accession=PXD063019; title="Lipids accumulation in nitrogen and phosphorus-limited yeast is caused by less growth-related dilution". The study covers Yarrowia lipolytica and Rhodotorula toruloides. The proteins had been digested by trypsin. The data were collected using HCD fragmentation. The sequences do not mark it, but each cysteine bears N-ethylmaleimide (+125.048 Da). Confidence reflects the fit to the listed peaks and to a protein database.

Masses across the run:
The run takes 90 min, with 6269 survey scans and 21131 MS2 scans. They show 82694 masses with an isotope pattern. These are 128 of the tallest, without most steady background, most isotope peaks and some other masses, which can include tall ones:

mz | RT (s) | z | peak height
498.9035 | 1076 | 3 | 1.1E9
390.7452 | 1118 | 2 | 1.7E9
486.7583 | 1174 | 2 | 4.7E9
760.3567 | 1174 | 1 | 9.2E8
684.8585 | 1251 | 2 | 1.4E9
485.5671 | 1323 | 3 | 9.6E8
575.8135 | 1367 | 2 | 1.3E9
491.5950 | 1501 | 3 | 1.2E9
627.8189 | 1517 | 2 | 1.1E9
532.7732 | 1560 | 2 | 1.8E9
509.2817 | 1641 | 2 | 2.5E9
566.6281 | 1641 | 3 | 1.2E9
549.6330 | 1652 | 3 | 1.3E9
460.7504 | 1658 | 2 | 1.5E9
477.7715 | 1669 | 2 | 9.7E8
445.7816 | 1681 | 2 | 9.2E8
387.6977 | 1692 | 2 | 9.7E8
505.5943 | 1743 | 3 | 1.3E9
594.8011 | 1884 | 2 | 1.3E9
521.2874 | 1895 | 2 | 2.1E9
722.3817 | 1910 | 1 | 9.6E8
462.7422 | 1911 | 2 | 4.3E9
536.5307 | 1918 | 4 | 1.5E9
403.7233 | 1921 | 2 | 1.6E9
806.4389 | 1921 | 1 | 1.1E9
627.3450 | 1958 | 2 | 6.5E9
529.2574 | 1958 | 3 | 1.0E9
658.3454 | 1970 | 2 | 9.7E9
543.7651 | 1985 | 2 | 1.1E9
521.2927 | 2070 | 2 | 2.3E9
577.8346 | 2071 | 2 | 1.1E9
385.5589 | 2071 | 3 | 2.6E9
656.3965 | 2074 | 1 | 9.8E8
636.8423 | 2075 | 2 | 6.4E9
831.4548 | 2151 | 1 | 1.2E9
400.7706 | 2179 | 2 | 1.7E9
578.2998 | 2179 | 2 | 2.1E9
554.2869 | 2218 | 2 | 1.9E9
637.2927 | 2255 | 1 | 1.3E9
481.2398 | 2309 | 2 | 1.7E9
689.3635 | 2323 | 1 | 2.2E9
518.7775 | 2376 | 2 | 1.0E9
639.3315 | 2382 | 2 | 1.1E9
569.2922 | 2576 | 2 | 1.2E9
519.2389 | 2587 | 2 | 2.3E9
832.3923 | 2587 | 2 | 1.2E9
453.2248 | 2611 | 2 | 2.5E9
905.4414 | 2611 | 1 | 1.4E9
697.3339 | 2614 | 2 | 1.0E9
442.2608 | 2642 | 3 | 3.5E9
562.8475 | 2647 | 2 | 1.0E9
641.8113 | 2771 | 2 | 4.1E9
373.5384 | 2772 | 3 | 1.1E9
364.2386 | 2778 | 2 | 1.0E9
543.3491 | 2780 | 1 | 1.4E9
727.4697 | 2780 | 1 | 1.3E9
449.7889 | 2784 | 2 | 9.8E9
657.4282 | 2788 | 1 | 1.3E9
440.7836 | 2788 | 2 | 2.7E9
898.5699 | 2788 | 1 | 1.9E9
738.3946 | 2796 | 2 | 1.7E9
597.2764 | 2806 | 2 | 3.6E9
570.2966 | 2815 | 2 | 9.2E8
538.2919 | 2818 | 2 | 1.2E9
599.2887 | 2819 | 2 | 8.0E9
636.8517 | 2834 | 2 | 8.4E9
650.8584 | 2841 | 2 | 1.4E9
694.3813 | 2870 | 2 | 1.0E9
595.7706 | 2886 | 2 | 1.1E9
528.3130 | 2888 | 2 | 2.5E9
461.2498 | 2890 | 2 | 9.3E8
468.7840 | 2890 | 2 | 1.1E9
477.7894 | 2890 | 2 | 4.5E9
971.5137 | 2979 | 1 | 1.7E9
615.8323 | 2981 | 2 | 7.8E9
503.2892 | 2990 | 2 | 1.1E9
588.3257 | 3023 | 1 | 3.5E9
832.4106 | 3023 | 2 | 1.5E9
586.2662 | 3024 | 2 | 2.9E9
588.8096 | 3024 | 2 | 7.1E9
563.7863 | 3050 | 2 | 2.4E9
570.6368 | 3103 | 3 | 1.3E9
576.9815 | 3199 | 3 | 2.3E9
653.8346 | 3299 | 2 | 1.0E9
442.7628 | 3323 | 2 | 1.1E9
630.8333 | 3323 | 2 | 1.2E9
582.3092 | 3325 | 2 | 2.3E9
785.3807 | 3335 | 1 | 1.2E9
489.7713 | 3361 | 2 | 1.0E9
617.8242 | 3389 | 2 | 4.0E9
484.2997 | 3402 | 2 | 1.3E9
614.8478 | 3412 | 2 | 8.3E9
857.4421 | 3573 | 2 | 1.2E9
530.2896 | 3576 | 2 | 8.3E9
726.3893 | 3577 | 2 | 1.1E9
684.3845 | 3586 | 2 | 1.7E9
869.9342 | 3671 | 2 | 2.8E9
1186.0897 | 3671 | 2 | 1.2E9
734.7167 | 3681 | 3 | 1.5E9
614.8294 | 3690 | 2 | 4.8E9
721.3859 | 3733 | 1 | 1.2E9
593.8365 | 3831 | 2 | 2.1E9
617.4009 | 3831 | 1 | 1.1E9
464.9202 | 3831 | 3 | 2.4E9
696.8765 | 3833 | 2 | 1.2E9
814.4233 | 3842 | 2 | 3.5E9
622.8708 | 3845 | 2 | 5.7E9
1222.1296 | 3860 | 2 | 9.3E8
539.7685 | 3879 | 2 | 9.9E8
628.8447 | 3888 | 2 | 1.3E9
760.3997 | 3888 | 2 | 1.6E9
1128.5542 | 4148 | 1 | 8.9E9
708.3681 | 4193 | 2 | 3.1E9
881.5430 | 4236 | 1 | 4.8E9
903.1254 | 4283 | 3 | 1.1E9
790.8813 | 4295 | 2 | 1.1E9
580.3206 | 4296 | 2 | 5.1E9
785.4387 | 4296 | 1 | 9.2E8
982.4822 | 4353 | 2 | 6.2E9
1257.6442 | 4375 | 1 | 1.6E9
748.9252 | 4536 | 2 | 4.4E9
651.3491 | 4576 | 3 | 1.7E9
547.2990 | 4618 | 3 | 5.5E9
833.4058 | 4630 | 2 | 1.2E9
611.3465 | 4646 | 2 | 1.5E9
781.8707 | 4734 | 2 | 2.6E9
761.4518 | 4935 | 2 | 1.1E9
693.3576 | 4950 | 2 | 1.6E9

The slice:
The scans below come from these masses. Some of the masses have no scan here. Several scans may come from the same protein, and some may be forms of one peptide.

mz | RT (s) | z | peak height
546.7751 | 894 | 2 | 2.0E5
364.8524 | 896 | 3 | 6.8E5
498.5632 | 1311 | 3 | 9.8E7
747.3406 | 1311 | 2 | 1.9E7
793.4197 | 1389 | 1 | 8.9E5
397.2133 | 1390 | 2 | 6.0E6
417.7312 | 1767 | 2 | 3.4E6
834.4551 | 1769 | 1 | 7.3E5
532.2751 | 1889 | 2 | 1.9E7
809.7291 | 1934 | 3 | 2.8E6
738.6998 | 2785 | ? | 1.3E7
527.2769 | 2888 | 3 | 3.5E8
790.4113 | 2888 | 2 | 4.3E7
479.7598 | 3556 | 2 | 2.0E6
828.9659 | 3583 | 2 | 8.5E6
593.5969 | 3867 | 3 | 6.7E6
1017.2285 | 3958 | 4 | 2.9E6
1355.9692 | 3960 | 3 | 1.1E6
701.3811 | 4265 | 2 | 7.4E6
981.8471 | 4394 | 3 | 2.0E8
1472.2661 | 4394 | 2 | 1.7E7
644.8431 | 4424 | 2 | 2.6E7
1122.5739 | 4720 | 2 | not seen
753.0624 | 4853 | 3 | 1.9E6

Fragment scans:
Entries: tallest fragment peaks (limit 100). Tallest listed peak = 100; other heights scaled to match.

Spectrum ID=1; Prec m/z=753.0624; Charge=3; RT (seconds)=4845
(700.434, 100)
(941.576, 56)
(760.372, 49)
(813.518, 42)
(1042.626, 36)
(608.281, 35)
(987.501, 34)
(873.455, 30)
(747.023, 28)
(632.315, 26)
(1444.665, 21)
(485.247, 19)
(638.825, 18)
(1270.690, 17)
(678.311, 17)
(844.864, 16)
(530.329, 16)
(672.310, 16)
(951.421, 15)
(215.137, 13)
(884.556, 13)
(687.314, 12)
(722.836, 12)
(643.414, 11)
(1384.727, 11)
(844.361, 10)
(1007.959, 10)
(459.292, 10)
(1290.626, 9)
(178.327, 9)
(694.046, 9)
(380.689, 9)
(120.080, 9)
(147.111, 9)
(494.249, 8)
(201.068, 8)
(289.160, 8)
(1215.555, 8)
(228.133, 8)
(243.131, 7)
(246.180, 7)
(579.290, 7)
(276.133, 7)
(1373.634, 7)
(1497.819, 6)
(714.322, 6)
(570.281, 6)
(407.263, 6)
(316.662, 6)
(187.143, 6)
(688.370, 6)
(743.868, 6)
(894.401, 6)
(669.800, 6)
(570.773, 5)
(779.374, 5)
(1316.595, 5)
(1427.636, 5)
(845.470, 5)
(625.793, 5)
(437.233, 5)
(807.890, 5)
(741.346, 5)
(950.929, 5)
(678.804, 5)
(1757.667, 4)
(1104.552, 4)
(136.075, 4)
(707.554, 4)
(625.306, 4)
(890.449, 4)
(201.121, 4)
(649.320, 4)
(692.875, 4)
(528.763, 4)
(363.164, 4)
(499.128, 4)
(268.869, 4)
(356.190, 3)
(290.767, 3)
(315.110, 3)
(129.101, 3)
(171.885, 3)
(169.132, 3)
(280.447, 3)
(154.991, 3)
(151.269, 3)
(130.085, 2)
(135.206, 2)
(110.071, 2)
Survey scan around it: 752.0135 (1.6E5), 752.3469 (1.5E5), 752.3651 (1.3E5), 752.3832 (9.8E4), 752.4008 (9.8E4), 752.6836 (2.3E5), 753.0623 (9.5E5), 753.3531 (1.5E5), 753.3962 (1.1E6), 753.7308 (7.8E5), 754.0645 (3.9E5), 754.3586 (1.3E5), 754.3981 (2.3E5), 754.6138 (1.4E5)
Assignment: REQAFQLNCTGALGLANVVK
Reliability: firm, 99%
Fragment assignments: F immonium at 120.080, y1-18 at 129.101, y1-17 at 130.085, y1 at 147.111, internal LN at 228.133, y2 at 246.180, internal FQ at 276.133, b5^2 at 316.662, internal QLN at 356.190, b6^2 at 380.689, y8^2 at 407.263, b7^2 at 437.233, y4 at 459.292, b4 at 485.247, b8^2 at 494.249, y5 at 530.329, b9^2 at 608.281, b5 at 632.315, y6 at 643.414, b11-18^2 at 678.311, b11-17^2 at 678.804, b11^2 at 687.314, y7 at 700.434, b12-17^2 at 714.322, b12^2 at 722.836, b6 at 760.372, b13^2 at 779.374, b14^2 at 807.890, y8 at 813.518, b7 at 873.455, y9 at 884.556, y10 at 941.576, b8 at 987.501, y11 at 1042.626, b9 at 1215.555, y12 at 1270.690, b10 at 1316.595, b11 at 1373.634, y13 at 1384.727, b12-17 at 1427.636, b12 at 1444.665, y14 at 1497.819

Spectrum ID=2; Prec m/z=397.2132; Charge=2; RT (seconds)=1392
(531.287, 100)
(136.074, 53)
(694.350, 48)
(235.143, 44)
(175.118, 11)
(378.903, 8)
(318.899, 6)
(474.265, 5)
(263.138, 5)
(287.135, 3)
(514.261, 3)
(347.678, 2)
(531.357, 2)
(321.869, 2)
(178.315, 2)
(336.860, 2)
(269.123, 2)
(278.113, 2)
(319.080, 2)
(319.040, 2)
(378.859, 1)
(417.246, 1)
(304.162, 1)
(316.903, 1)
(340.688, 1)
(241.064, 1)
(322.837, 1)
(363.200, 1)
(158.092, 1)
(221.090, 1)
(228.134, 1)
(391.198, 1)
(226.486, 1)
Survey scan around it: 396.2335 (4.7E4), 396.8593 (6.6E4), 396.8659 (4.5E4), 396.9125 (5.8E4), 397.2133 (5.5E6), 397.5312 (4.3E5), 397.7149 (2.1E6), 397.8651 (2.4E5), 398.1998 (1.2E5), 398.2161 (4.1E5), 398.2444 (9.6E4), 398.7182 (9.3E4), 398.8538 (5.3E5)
Assignment: VYGGIER
Reliability: firm, 99%
Fragment assignments: Y immonium at 136.074, y1-17 at 158.092, y1 at 175.118, internal YG at 221.090, internal GGI at 228.134, a2 at 235.143, b2 at 263.138, internal YGG at 278.113, y2-17 at 287.135, y2 at 304.162, y6^2 at 347.678, internal YGGI at 391.198, y3 at 417.246, y4 at 474.265, y5-17 at 514.261, y5 at 531.287, y6 at 694.350

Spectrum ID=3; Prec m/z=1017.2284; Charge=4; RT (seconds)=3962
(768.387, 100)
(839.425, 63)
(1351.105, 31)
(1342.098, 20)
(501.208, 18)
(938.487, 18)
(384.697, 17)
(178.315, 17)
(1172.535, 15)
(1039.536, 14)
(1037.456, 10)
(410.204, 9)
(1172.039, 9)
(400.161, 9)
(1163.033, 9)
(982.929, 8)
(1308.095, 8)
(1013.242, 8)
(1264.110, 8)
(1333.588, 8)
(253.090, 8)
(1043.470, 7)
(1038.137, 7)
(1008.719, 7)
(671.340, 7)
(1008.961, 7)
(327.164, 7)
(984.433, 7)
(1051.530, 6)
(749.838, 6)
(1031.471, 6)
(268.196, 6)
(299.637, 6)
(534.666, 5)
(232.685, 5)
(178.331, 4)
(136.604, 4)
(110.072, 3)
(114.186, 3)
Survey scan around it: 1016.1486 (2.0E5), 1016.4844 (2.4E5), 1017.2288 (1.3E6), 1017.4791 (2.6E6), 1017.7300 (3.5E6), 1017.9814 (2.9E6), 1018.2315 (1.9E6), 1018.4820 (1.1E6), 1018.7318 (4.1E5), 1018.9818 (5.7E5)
Assignment: DHFTPYELSDASYLSTHPPPSPSSSPTQTVAPPSENPK
Reliability: good, 90%
Fragment assignments: H immonium at 110.072, b2 at 253.090, b5^2 at 299.637, y6-18^2 at 327.164, y7^2 at 384.697, b3 at 400.161, b4 at 501.208, y6 at 671.340, y7 at 768.387, y8 at 839.425, y9 at 938.487, b17^2 at 982.929, b18^2 at 1031.471, y10 at 1039.536, b29^3 at 1043.470, y21^2 at 1051.530, b21-18^2 at 1163.033, b21^2 at 1172.039, b21^2 13C at 1172.535, b25-18^2 at 1342.098, b25^2 at 1351.105

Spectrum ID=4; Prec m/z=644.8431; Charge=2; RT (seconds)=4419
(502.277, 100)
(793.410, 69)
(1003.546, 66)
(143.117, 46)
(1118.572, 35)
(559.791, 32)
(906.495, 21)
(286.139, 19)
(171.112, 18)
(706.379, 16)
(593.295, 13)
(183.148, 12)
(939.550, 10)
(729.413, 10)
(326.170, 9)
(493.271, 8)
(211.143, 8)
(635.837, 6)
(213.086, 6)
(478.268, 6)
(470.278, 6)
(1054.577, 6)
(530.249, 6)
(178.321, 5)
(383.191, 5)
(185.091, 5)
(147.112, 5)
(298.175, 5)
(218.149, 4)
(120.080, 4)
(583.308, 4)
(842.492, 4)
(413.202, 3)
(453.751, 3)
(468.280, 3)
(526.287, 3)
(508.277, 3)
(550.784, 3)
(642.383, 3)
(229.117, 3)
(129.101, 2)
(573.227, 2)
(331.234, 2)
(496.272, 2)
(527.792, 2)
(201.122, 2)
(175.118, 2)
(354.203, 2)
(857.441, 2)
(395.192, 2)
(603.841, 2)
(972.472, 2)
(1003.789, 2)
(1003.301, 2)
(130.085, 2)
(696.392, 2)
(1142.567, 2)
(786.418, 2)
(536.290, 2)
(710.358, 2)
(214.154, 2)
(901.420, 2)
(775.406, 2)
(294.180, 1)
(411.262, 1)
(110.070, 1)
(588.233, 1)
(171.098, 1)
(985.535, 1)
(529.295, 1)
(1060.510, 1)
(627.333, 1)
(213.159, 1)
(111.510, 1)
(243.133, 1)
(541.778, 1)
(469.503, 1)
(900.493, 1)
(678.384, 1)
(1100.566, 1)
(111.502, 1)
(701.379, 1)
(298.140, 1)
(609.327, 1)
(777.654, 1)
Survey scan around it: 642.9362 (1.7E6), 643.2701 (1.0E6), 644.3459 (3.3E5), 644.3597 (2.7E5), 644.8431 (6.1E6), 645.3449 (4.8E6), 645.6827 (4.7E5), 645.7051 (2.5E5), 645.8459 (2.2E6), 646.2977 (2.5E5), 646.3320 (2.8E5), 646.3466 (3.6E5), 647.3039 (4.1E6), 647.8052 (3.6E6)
Assignment: GIDPLSLDM(+15.99)LAK
Reliability: firm, 99%
Fragment assignments: y1-18 at 129.101, y1-17 at 130.085, a2 at 143.117, y1 at 147.112, b2 at 171.112, internal PL-28 at 183.148, internal DP-28 at 185.091, y2-17 at 201.122, internal PL at 211.143, internal DP at 213.086, y2 at 218.149, internal ID at 229.117, b3 at 286.139, internal PLS at 298.175, internal IDP at 326.170, y3 at 331.234, b4 at 383.191, internal PLSL at 411.262, internal DPLS at 413.202, y8^2 at 453.751, a5 at 468.280, y9-64^2 at 470.278, y4 at 478.268, y9-18^2 at 493.271, b5 at 496.272, y9^2 at 502.277, internal PLSLD at 526.287, y10-64^2 at 527.792, y5-64 at 529.295, y10-18^2 at 550.784, y10^2 at 559.791, b6 at 583.308, y5 at 593.295, prec-18^2 at 635.837, y6-64 at 642.383, b7-18 at 678.384, b7 at 696.392, y6 at 706.379, y7-64 at 729.413, y7-18 at 775.406, y7 at 793.410, y8-64 at 842.492, y8 at 906.495, y9-64 at 939.550, y9-18 at 985.535, y9 at 1003.546, y10-64 at 1054.577, y10-18 at 1100.566, y10 at 1118.572, b11 at 1142.567

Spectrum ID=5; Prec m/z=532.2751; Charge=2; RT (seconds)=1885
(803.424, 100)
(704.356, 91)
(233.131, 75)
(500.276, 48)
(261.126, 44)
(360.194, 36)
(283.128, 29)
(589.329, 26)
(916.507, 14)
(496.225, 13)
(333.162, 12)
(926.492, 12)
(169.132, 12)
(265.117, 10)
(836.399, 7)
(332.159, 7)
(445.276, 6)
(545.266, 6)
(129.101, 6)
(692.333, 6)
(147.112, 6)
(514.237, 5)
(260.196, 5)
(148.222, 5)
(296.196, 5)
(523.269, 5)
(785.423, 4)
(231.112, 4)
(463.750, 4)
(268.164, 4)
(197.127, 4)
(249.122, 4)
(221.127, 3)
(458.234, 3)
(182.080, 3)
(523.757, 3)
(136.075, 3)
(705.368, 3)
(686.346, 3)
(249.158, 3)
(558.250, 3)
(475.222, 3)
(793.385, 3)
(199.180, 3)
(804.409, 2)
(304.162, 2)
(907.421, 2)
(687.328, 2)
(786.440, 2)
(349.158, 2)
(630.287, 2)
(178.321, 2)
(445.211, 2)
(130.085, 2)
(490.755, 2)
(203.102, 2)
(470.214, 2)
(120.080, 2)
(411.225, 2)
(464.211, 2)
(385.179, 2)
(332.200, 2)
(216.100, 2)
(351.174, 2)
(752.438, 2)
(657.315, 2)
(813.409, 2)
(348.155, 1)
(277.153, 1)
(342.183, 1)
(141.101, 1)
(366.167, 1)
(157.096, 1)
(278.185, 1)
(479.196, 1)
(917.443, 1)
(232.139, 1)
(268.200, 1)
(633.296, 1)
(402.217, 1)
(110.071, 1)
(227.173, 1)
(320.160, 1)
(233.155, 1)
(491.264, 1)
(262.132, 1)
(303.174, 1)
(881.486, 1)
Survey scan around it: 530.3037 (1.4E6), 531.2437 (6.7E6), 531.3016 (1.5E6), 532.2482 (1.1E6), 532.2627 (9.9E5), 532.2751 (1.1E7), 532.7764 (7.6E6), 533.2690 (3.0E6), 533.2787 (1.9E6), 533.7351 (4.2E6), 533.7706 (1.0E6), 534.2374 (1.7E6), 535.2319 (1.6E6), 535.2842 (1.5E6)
Assignment: M(+15.99)LVDGSGQLK
Reliability: firm, 99%
Fragment assignments: y1-18 at 129.101, y1-17 at 130.085, y1 at 147.112, b2-64 at 197.127, a2 at 233.131, y2 at 260.196, b2 at 261.126, b3-64 at 296.196, a3 at 332.200, b3-18 at 342.183, b3 at 360.194, y8^2 at 402.217, b4-64 at 411.225, y4 at 445.276, b4 at 475.222, prec-64^2 at 500.276, b5-18 at 514.237, prec-18^2 at 523.269, prec-17^2 at 523.757, y6 at 589.329, y7-18 at 686.346, y7-17 at 687.328, y7 at 704.356, y8 at 803.424, y9 at 916.507, b9 at 917.443
Probable second peptide in the scan: GVNTFSPEGR/2 at m/z 532.26, with b2 at 157.096, y2 at 232.139, y4 at 458.234, y5 at 545.266, y6 at 692.333, y7 at 793.385, y8 at 907.421

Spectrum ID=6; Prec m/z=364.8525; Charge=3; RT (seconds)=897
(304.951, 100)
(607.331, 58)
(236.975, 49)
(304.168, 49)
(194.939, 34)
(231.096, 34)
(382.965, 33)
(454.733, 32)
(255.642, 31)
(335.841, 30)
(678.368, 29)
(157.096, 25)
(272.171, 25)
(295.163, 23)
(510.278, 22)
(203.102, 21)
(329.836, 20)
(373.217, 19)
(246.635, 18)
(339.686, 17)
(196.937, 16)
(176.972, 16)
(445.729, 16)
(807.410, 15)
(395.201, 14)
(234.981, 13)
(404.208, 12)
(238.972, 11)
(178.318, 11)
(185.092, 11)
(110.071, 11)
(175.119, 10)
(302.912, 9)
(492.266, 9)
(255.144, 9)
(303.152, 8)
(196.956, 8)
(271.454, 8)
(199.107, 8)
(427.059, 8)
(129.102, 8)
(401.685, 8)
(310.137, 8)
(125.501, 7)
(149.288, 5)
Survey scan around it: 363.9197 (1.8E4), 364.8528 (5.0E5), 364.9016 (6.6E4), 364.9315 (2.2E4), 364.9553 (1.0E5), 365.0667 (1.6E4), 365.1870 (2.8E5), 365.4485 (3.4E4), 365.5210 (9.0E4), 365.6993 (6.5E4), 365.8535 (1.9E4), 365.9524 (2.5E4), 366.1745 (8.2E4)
Assignment: SPTEAPHTPR
Reliability: firm, 99%
Fragment assignments: H immonium at 110.071, a2 at 157.096, y1 at 175.119, b2 at 185.092, internal PT at 199.107, internal TE-28 at 203.102, internal TE at 231.096, y4-18^2 at 246.635, y2-17 at 255.144, y4^2 at 255.642, y2 at 272.171, y5-18^2 at 295.163, y5^2 at 304.168, y9^3 at 335.841, y6^2 at 339.686, y3 at 373.217, y7-18^2 at 395.201, y7^2 at 404.208, y8-18^2 at 445.729, y8^2 at 454.733, y4-18 at 492.266, y4 at 510.278, y5 at 607.331, y6 at 678.368, y7 at 807.410

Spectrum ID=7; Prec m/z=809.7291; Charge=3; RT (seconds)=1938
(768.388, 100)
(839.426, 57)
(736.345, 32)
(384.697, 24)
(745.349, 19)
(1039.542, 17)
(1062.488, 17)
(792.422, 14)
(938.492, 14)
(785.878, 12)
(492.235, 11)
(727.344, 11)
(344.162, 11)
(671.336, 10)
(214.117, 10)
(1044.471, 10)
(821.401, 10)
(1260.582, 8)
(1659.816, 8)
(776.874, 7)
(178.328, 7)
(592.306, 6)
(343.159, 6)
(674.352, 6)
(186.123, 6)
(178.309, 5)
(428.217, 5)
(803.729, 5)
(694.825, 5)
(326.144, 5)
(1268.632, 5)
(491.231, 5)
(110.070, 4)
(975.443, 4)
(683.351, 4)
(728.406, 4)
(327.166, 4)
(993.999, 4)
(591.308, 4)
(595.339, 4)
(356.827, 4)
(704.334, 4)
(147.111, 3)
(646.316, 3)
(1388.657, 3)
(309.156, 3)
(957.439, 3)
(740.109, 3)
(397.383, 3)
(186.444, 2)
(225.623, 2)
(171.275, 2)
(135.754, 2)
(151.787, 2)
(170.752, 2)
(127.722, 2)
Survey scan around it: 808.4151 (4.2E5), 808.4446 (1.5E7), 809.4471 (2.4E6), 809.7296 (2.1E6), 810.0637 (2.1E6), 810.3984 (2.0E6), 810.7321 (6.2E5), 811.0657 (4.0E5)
Compared with scan 3, this peptide measures about 1638.72 Da lighter. Shared peaks include that scan's y6, y7, y7^2, y8, y9 and y10.
Assignment: STHPPPSPSSSPTQTVAPPSENPK
Reliability: firm, 99%
Fragment assignments: H immonium at 110.070, y1 at 147.111, b6^2 at 309.156, b3 at 326.144, y6-18^2 at 327.166, y7^2 at 384.697, internal PTQT at 428.217, y6 at 671.336, y13-18^2 at 674.352, y13^2 at 683.351, b14^2 at 694.825, b7 at 704.334, b15-18^2 at 736.345, b15^2 at 745.349, y7 at 768.388, b16-18^2 at 785.878, prec-18^3 at 803.729, y8 at 839.426, y9 at 938.492, b10-18 at 957.439, b10 at 975.443, y20-18^2 at 993.999, y10 at 1039.542, b11-18 at 1044.471, b11 at 1062.488, b13 at 1260.582, y12 at 1268.632, b14 at 1388.657

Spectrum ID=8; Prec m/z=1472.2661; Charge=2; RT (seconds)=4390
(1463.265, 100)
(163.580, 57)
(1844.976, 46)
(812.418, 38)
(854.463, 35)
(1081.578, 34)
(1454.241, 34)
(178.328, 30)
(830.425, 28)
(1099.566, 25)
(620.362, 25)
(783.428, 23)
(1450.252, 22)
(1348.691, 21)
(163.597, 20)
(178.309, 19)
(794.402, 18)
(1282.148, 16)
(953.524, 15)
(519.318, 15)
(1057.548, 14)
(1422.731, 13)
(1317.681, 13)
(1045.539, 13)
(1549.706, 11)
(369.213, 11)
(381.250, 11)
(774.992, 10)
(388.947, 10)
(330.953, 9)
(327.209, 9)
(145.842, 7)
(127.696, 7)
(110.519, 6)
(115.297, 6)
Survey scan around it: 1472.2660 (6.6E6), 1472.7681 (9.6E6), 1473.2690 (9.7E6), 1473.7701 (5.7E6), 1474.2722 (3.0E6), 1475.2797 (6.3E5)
Assignment: VPLASSSSTPATPSHETLVQVAYTSLATK
Reliability: good, 90%
Fragment assignments: internal PLAS at 369.213, b4 at 381.250, y5 at 519.318, y6 at 620.362, y7 at 783.428, b9-18 at 812.418, b9 at 830.425, y8 at 854.463, y9 at 953.524, b21^2 at 1045.539, y20^2 at 1057.548, y10 at 1081.578, b12 at 1099.566, y25^2 at 1282.148, y26^2 at 1317.681, b27^2 at 1348.691, y28^2 at 1422.731, prec-18^2 at 1463.265, y17 at 1844.976

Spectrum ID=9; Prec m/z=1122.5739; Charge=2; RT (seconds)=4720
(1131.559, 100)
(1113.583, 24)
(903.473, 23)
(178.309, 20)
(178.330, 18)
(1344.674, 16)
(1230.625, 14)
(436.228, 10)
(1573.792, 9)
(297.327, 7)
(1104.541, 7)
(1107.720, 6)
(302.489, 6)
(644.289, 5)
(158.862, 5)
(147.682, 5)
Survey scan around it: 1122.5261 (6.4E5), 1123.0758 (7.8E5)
Assignment: IVGSLSGGSAANVPMPEQLFNR
Reliability: good, 90%
Fragment assignments: y3 at 436.228, y7 at 903.473, b13 at 1113.583, y9 at 1131.559, y10 at 1230.625, y11 at 1344.674, y14 at 1573.792

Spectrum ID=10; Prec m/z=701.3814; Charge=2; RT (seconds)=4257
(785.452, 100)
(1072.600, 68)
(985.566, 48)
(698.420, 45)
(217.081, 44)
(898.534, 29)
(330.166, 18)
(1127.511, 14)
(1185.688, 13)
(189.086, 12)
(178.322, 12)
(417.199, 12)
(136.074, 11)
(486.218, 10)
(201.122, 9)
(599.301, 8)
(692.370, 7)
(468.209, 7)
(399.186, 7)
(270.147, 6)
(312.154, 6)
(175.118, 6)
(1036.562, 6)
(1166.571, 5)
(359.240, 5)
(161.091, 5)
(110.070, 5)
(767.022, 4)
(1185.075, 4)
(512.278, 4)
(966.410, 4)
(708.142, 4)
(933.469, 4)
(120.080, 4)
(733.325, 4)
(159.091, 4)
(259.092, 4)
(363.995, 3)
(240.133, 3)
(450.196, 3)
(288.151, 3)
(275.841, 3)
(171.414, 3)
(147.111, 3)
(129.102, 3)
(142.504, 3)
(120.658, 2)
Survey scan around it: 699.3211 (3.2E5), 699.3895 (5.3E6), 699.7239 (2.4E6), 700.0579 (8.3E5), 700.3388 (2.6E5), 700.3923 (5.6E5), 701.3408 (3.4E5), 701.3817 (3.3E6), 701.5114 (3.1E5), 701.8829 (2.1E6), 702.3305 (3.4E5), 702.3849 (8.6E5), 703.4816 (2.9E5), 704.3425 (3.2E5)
Assignment: SELSSISPLEAIR
Reliability: firm, 99%
Fragment assignments: y1 at 175.118, a2 at 189.086, internal LS at 201.122, b2 at 217.081, b3-18 at 312.154, b3 at 330.166, y3 at 359.240, b4-18 at 399.186, b4 at 417.199, b5-18 at 486.218, b6-18 at 599.301, prec-18^2 at 692.370, y6 at 698.420, y7 at 785.452, y8 at 898.534, y9 at 985.566, y10 at 1072.600, y11 at 1185.688

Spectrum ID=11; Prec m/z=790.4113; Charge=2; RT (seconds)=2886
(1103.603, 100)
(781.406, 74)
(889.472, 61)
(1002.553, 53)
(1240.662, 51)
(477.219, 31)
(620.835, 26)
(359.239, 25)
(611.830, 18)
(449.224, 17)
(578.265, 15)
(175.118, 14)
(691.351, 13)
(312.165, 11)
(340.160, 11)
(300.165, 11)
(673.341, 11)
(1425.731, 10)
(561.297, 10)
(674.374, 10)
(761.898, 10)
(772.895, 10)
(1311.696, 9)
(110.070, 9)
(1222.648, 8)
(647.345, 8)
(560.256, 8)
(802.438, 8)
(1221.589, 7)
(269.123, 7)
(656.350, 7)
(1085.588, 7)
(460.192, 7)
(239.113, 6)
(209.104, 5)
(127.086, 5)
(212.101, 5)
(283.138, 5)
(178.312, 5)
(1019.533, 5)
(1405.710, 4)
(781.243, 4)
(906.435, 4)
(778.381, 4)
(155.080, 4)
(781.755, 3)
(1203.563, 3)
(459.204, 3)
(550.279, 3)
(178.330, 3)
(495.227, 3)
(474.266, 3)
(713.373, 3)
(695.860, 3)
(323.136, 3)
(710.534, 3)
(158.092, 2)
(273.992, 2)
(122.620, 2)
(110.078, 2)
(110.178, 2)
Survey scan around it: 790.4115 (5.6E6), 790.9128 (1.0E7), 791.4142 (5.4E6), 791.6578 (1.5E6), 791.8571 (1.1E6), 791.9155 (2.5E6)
Assignment: GPNAHTISQISDAIR
Reliability: firm, 99%
Fragment assignments: H immonium at 110.070, a2 at 127.086, b2 at 155.080, y1-17 at 158.092, y1 at 175.118, internal AH at 209.104, internal PN at 212.101, internal HT at 239.113, b3 at 269.123, internal PNA at 283.138, a4 at 312.165, b4-17 at 323.136, b4 at 340.160, y3 at 359.239, a5 at 449.224, b5-18 at 459.204, b5-17 at 460.192, y4 at 474.266, b5 at 477.219, b6-18 at 560.256, y5 at 561.297, b6 at 578.265, y11-18^2 at 611.830, y11^2 at 620.835, y12-18^2 at 647.345, y12^2 at 656.350, b7-18 at 673.341, y6 at 674.374, b7 at 691.351, y13^2 at 713.373, y14^2 at 761.898, b8 at 778.381, prec-18^2 at 781.406, y7 at 802.438, y8 at 889.472, b9 at 906.435, y9 at 1002.553, b10 at 1019.533, y10-18 at 1085.588, y10 at 1103.603, b12-18 at 1203.563, b12 at 1221.589, y11-18 at 1222.648, y11 at 1240.662, y12 at 1311.696, b14 at 1405.710, y13 at 1425.731

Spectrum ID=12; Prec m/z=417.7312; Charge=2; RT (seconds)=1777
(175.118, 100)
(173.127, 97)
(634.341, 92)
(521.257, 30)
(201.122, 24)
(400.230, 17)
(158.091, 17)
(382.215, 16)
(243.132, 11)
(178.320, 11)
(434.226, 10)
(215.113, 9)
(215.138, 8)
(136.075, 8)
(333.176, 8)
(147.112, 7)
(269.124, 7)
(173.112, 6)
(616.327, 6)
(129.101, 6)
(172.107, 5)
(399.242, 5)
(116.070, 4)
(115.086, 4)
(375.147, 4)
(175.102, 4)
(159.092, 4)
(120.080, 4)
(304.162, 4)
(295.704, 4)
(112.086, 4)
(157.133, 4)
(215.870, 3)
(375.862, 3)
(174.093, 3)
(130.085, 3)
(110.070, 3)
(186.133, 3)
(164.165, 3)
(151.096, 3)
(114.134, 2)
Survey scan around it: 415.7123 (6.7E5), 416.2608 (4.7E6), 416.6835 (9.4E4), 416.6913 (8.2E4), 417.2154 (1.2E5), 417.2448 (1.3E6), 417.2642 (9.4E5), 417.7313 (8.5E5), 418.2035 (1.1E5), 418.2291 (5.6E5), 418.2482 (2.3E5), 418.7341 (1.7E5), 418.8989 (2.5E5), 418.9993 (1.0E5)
Assignment: SLLSTGEK
Reliability: firm, 98%
Fragment assignments: y1-18 at 129.101, y1-17 at 130.085, y1 at 147.112, a2 at 173.127, b2 at 201.122, y3 at 333.176, y4 at 434.226, y5 at 521.257, y6-18 at 616.327, y6 at 634.341

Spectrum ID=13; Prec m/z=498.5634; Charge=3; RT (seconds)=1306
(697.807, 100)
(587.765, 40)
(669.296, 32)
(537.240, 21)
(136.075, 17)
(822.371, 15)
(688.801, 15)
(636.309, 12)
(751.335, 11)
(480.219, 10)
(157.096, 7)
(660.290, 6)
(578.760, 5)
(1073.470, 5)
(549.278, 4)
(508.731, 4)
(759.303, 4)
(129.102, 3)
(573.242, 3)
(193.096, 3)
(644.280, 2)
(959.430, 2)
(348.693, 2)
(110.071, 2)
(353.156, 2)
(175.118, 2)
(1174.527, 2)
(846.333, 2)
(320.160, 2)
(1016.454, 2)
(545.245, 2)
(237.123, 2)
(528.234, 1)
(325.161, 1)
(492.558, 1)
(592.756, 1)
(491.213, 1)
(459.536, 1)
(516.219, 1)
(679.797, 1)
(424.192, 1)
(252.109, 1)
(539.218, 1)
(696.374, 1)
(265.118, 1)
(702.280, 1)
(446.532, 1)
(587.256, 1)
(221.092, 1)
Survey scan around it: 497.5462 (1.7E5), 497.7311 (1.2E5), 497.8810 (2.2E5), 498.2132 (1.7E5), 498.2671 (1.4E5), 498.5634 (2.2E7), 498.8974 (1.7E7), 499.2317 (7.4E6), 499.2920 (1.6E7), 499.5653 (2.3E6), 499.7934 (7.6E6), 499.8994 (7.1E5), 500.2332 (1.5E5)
Assignment: VGYTGGHADSPNYR
Reliability: firm, 99%
Fragment assignments: H immonium at 110.071, a2 at 129.102, Y immonium at 136.075, b2 at 157.096, y1 at 175.118, internal GY-28 at 193.096, internal GY at 221.092, internal YT-28 at 237.123, internal GGH at 252.109, internal YT at 265.118, b3 at 320.160, internal TGGH at 353.156, y12^3 at 446.532, y8^2 at 480.219, prec-18^3 at 492.558, y9^2 at 508.731, y10-18^2 at 528.234, y10^2 at 537.240, y4 at 549.278, y11^2 at 587.765, y5 at 636.309, b13^2 at 660.290, y12^2 at 669.296, y13-18^2 at 688.801, y13^2 at 697.807, y6 at 751.335, y7 at 822.371, y8 at 959.430, y9 at 1016.454, y10 at 1073.470, y11 at 1174.527

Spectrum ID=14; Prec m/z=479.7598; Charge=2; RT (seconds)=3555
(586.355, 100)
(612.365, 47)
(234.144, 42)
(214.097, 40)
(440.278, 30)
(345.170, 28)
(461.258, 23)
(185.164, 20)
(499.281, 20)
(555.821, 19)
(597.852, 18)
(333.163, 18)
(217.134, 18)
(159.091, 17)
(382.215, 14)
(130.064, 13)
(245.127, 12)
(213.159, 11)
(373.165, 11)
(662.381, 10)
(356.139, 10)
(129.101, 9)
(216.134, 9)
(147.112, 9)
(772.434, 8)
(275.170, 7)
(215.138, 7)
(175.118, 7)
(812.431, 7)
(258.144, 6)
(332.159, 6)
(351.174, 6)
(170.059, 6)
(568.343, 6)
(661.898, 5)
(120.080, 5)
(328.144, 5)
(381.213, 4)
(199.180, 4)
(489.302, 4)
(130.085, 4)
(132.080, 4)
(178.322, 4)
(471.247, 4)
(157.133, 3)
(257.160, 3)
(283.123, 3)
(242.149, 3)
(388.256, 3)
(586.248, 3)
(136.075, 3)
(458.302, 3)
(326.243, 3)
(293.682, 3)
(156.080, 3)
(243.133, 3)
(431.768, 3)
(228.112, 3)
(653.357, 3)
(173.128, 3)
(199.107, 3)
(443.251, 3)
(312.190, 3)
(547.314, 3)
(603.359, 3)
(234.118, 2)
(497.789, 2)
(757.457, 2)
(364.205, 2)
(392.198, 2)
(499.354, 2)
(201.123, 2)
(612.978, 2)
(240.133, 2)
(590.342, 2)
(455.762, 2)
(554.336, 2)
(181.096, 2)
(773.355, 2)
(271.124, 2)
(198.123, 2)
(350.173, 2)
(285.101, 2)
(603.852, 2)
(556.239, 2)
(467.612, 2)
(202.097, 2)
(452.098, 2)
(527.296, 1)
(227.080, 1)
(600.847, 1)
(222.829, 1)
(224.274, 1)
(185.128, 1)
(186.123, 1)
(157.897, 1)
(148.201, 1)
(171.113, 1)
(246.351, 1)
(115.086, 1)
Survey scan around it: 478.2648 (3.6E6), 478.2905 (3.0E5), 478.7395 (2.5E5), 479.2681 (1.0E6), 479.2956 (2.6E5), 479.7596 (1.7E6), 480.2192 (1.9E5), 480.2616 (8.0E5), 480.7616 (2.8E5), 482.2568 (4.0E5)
Assignment: WWPTIQK
Reliability: good, 95%
Fragment assignments: y1-18 at 129.101, y1-17 at 130.085, y1 at 147.112, W immonium at 159.091, y2-18 at 257.160, y2-17 at 258.144, y2 at 275.170, y5^2 at 293.682, internal PTI at 312.190, a2 at 345.170, b2 at 373.165, y3 at 388.256, prec-17^2 at 471.247, y4 at 489.302, y5-18 at 568.343, y5 at 586.355, y6 at 772.434

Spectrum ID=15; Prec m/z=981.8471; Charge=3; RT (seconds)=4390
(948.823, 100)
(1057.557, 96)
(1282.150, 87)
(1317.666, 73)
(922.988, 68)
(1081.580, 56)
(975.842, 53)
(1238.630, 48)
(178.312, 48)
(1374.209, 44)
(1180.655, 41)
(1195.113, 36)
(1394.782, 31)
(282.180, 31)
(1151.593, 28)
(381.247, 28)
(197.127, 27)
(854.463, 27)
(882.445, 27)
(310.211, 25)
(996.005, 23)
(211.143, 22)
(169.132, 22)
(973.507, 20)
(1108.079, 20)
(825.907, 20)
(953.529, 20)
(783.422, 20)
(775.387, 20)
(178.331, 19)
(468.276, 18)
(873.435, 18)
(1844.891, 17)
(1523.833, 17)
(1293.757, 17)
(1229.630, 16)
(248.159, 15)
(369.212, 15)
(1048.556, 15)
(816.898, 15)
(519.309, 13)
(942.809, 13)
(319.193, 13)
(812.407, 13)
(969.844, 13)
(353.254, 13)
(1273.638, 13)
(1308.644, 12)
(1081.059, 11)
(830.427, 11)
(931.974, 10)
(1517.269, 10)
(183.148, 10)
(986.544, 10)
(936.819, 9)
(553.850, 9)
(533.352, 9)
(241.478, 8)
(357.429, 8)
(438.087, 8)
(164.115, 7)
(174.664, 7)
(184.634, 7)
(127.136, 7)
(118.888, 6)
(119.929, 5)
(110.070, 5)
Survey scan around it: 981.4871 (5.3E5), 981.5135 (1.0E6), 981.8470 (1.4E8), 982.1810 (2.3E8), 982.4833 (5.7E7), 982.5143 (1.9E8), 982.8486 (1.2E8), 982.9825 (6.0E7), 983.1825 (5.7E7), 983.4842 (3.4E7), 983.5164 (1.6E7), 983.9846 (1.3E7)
Same neutral mass as scan 8, in a different charge state and at about the same time. Recurring here: that scan's y5, y7, y8, y9, y10, y20^2, y25^2 and y26^2.
Assignment: VPLASSSSTPATPSHETLVQVAYTSLATK
Reliability: firm, 99%
Fragment assignments: H immonium at 110.070, a2 at 169.132, internal PL-28 at 183.148, b2 at 197.127, internal PL at 211.143, y2 at 248.159, internal PLA at 282.180, b3 at 310.211, y3 at 319.193, a4 at 353.254, internal PLAS at 369.212, b4 at 381.247, b5 at 468.276, y5 at 519.309, b16^2 at 775.387, y7 at 783.422, b9-18 at 812.407, b17-18^2 at 816.898, b17^2 at 825.907, b9 at 830.427, y8 at 854.463, b18-18^2 at 873.435, b18^2 at 882.445, y17^2 at 922.988, b19^2 at 931.974, y28^3 at 948.823, y9 at 953.529, y18^2 at 973.507, prec-18^3 at 975.842, b20^2 at 996.005, y20-18^2 at 1048.556, y20^2 at 1057.557, b22^2 at 1081.059, y10 at 1081.580, y21^2 at 1108.079, y22^2 at 1151.593, y11 at 1180.655, y23^2 at 1195.113, y24-18^2 at 1229.630, y24^2 at 1238.630, y25-17^2 at 1273.638, y25^2 at 1282.150, y12 at 1293.757, y26-18^2 at 1308.644, y26^2 at 1317.666, y27^2 at 1374.209, y13 at 1394.782, y14 at 1523.833

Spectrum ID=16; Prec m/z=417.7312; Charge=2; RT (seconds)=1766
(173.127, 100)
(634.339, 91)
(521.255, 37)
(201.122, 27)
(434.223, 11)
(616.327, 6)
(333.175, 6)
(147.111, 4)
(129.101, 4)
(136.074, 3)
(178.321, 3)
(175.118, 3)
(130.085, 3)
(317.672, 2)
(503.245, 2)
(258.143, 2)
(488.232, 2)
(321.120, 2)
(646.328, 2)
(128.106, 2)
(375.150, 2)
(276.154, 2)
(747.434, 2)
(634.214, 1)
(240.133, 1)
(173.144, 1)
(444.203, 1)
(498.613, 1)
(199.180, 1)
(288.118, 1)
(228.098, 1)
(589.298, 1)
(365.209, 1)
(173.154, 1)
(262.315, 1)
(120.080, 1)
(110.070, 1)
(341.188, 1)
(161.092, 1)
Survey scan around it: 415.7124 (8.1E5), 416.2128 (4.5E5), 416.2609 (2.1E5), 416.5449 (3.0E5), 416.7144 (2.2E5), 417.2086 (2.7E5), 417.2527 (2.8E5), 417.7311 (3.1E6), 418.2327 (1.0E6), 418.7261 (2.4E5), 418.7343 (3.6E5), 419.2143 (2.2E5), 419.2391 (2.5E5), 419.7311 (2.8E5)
Same precursor as scan 12 and at about the same time. Recurring here: that scan's b2, y1, y3, y4, y5 and y6.
Assignment: SLLSTGEK
Reliability: firm, 99%
Fragment assignments: y1-18 at 129.101, y1-17 at 130.085, y1 at 147.111, a2 at 173.127, b2 at 201.122, y2-18 at 258.143, y2 at 276.154, internal TGE at 288.118, y6^2 at 317.672, y3 at 333.175, y7-18^2 at 365.209, internal STGE at 375.150, y4 at 434.223, y5-18 at 503.245, y5 at 521.255, y6-18 at 616.327, y6 at 634.339

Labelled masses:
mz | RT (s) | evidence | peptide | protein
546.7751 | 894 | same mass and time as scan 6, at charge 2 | SPTEAPHTPR | Vacuolar protein sorting-associated protein 51 homolog (A0A2T0AGC1)
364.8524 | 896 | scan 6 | SPTEAPHTPR | Vacuolar protein sorting-associated protein 51 homolog (A0A2T0AGC1)
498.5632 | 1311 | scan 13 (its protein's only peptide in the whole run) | VGYTGGHADSPNYR | peptide-methionine (S)-S-oxide reductase (A0A2T0A553) (rests on one peptide)
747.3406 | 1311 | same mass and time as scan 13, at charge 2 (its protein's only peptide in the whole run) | VGYTGGHADSPNYR | peptide-methionine (S)-S-oxide reductase (A0A2T0A553) (rests on one peptide)
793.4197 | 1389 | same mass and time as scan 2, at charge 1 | VYGGIER | RHTO0S10e00276g1_1 (A0A061BCU2)
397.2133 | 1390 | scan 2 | VYGGIER | RHTO0S10e00276g1_1 (A0A061BCU2)
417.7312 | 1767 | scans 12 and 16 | SLLSTGEK | Vacuolar protein sorting-associated protein 51 homolog (A0A2T0AGC1)
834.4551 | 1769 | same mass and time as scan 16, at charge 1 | SLLSTGEK | Vacuolar protein sorting-associated protein 51 homolog (A0A2T0AGC1)
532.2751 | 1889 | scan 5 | M(+15.99)LVDGSGQLK | T-complex protein 1 subunit zeta (A0A2T0A1R3)
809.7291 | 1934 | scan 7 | STHPPPSPSSSPTQTVAPPSENPK | Pyridoxamine 5'-phosphate oxidase putative domain-containing protein (A0A2S9ZX68)
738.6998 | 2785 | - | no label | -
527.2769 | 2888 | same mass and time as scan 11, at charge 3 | GPNAHTISQISDAIR | T-complex protein 1 subunit zeta (A0A2T0A1R3)
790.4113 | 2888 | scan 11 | GPNAHTISQISDAIR | T-complex protein 1 subunit zeta (A0A2T0A1R3)
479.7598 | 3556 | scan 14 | WWPTIQK | RHTO0S10e00276g1_1 (A0A061BCU2)
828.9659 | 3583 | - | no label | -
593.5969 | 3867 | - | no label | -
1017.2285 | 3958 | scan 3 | DHFTPYELSDASYLSTHPPPSPSSSPTQTVAPPSENPK | Pyridoxamine 5'-phosphate oxidase putative domain-containing protein (A0A2S9ZX68)
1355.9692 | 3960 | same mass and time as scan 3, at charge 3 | DHFTPYELSDASYLSTHPPPSPSSSPTQTVAPPSENPK | Pyridoxamine 5'-phosphate oxidase putative domain-containing protein (A0A2S9ZX68)
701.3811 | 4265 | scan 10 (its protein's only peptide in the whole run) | SELSSISPLEAIR | RHTO0S28e00738g1_1 (A0A061BJI6) (rests on one peptide)
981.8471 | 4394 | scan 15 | VPLASSSSTPATPSHETLVQVAYTSLATK | T-complex protein 1 subunit zeta (A0A2T0A1R3)
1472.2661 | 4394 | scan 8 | VPLASSSSTPATPSHETLVQVAYTSLATK | T-complex protein 1 subunit zeta (A0A2T0A1R3)
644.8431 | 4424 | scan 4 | GIDPLSLDM(+15.99)LAK | T-complex protein 1 subunit zeta (A0A2T0A1R3)
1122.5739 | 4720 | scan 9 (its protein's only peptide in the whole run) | IVGSLSGGSAANVPMPEQLFNR | DUF4042 domain-containing protein (A0A2T0AFD8) (rests on one peptide)
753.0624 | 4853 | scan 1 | REQAFQLNCTGALGLANVVK | T-complex protein 1 subunit zeta (A0A2T0A1R3)

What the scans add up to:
- Scans 1, 4, 5, 8, 11 and 15: 5 peptides of T-complex protein 1 subunit zeta (AAT19DRAFT_10046, A0A2T0A1R3). These scans cover residues 17-36, 47-56, 140-168, 324-335 and 406-420 of its 568 residues.
- Scans 2 and 14: 2 peptides of RHTO0S10e00276g1_1 (RHTO0S_10e00276g, A0A061BCU2). These scans cover residues 69-75 and 127-133 of its 190 residues.
- Scans 3 and 7: 2 peptides of Pyridoxamine 5'-phosphate oxidase putative domain-containing protein (AAT19DRAFT_11086, A0A2S9ZX68). These scans cover residues 158-195 of its 297 residues.
- Scans 6, 12 and 16: 2 peptides of Vacuolar protein sorting-associated protein 51 homolog (AAT19DRAFT_12479, A0A2T0AGC1). These scans cover residues 185-194 and 250-257 of its 306 residues.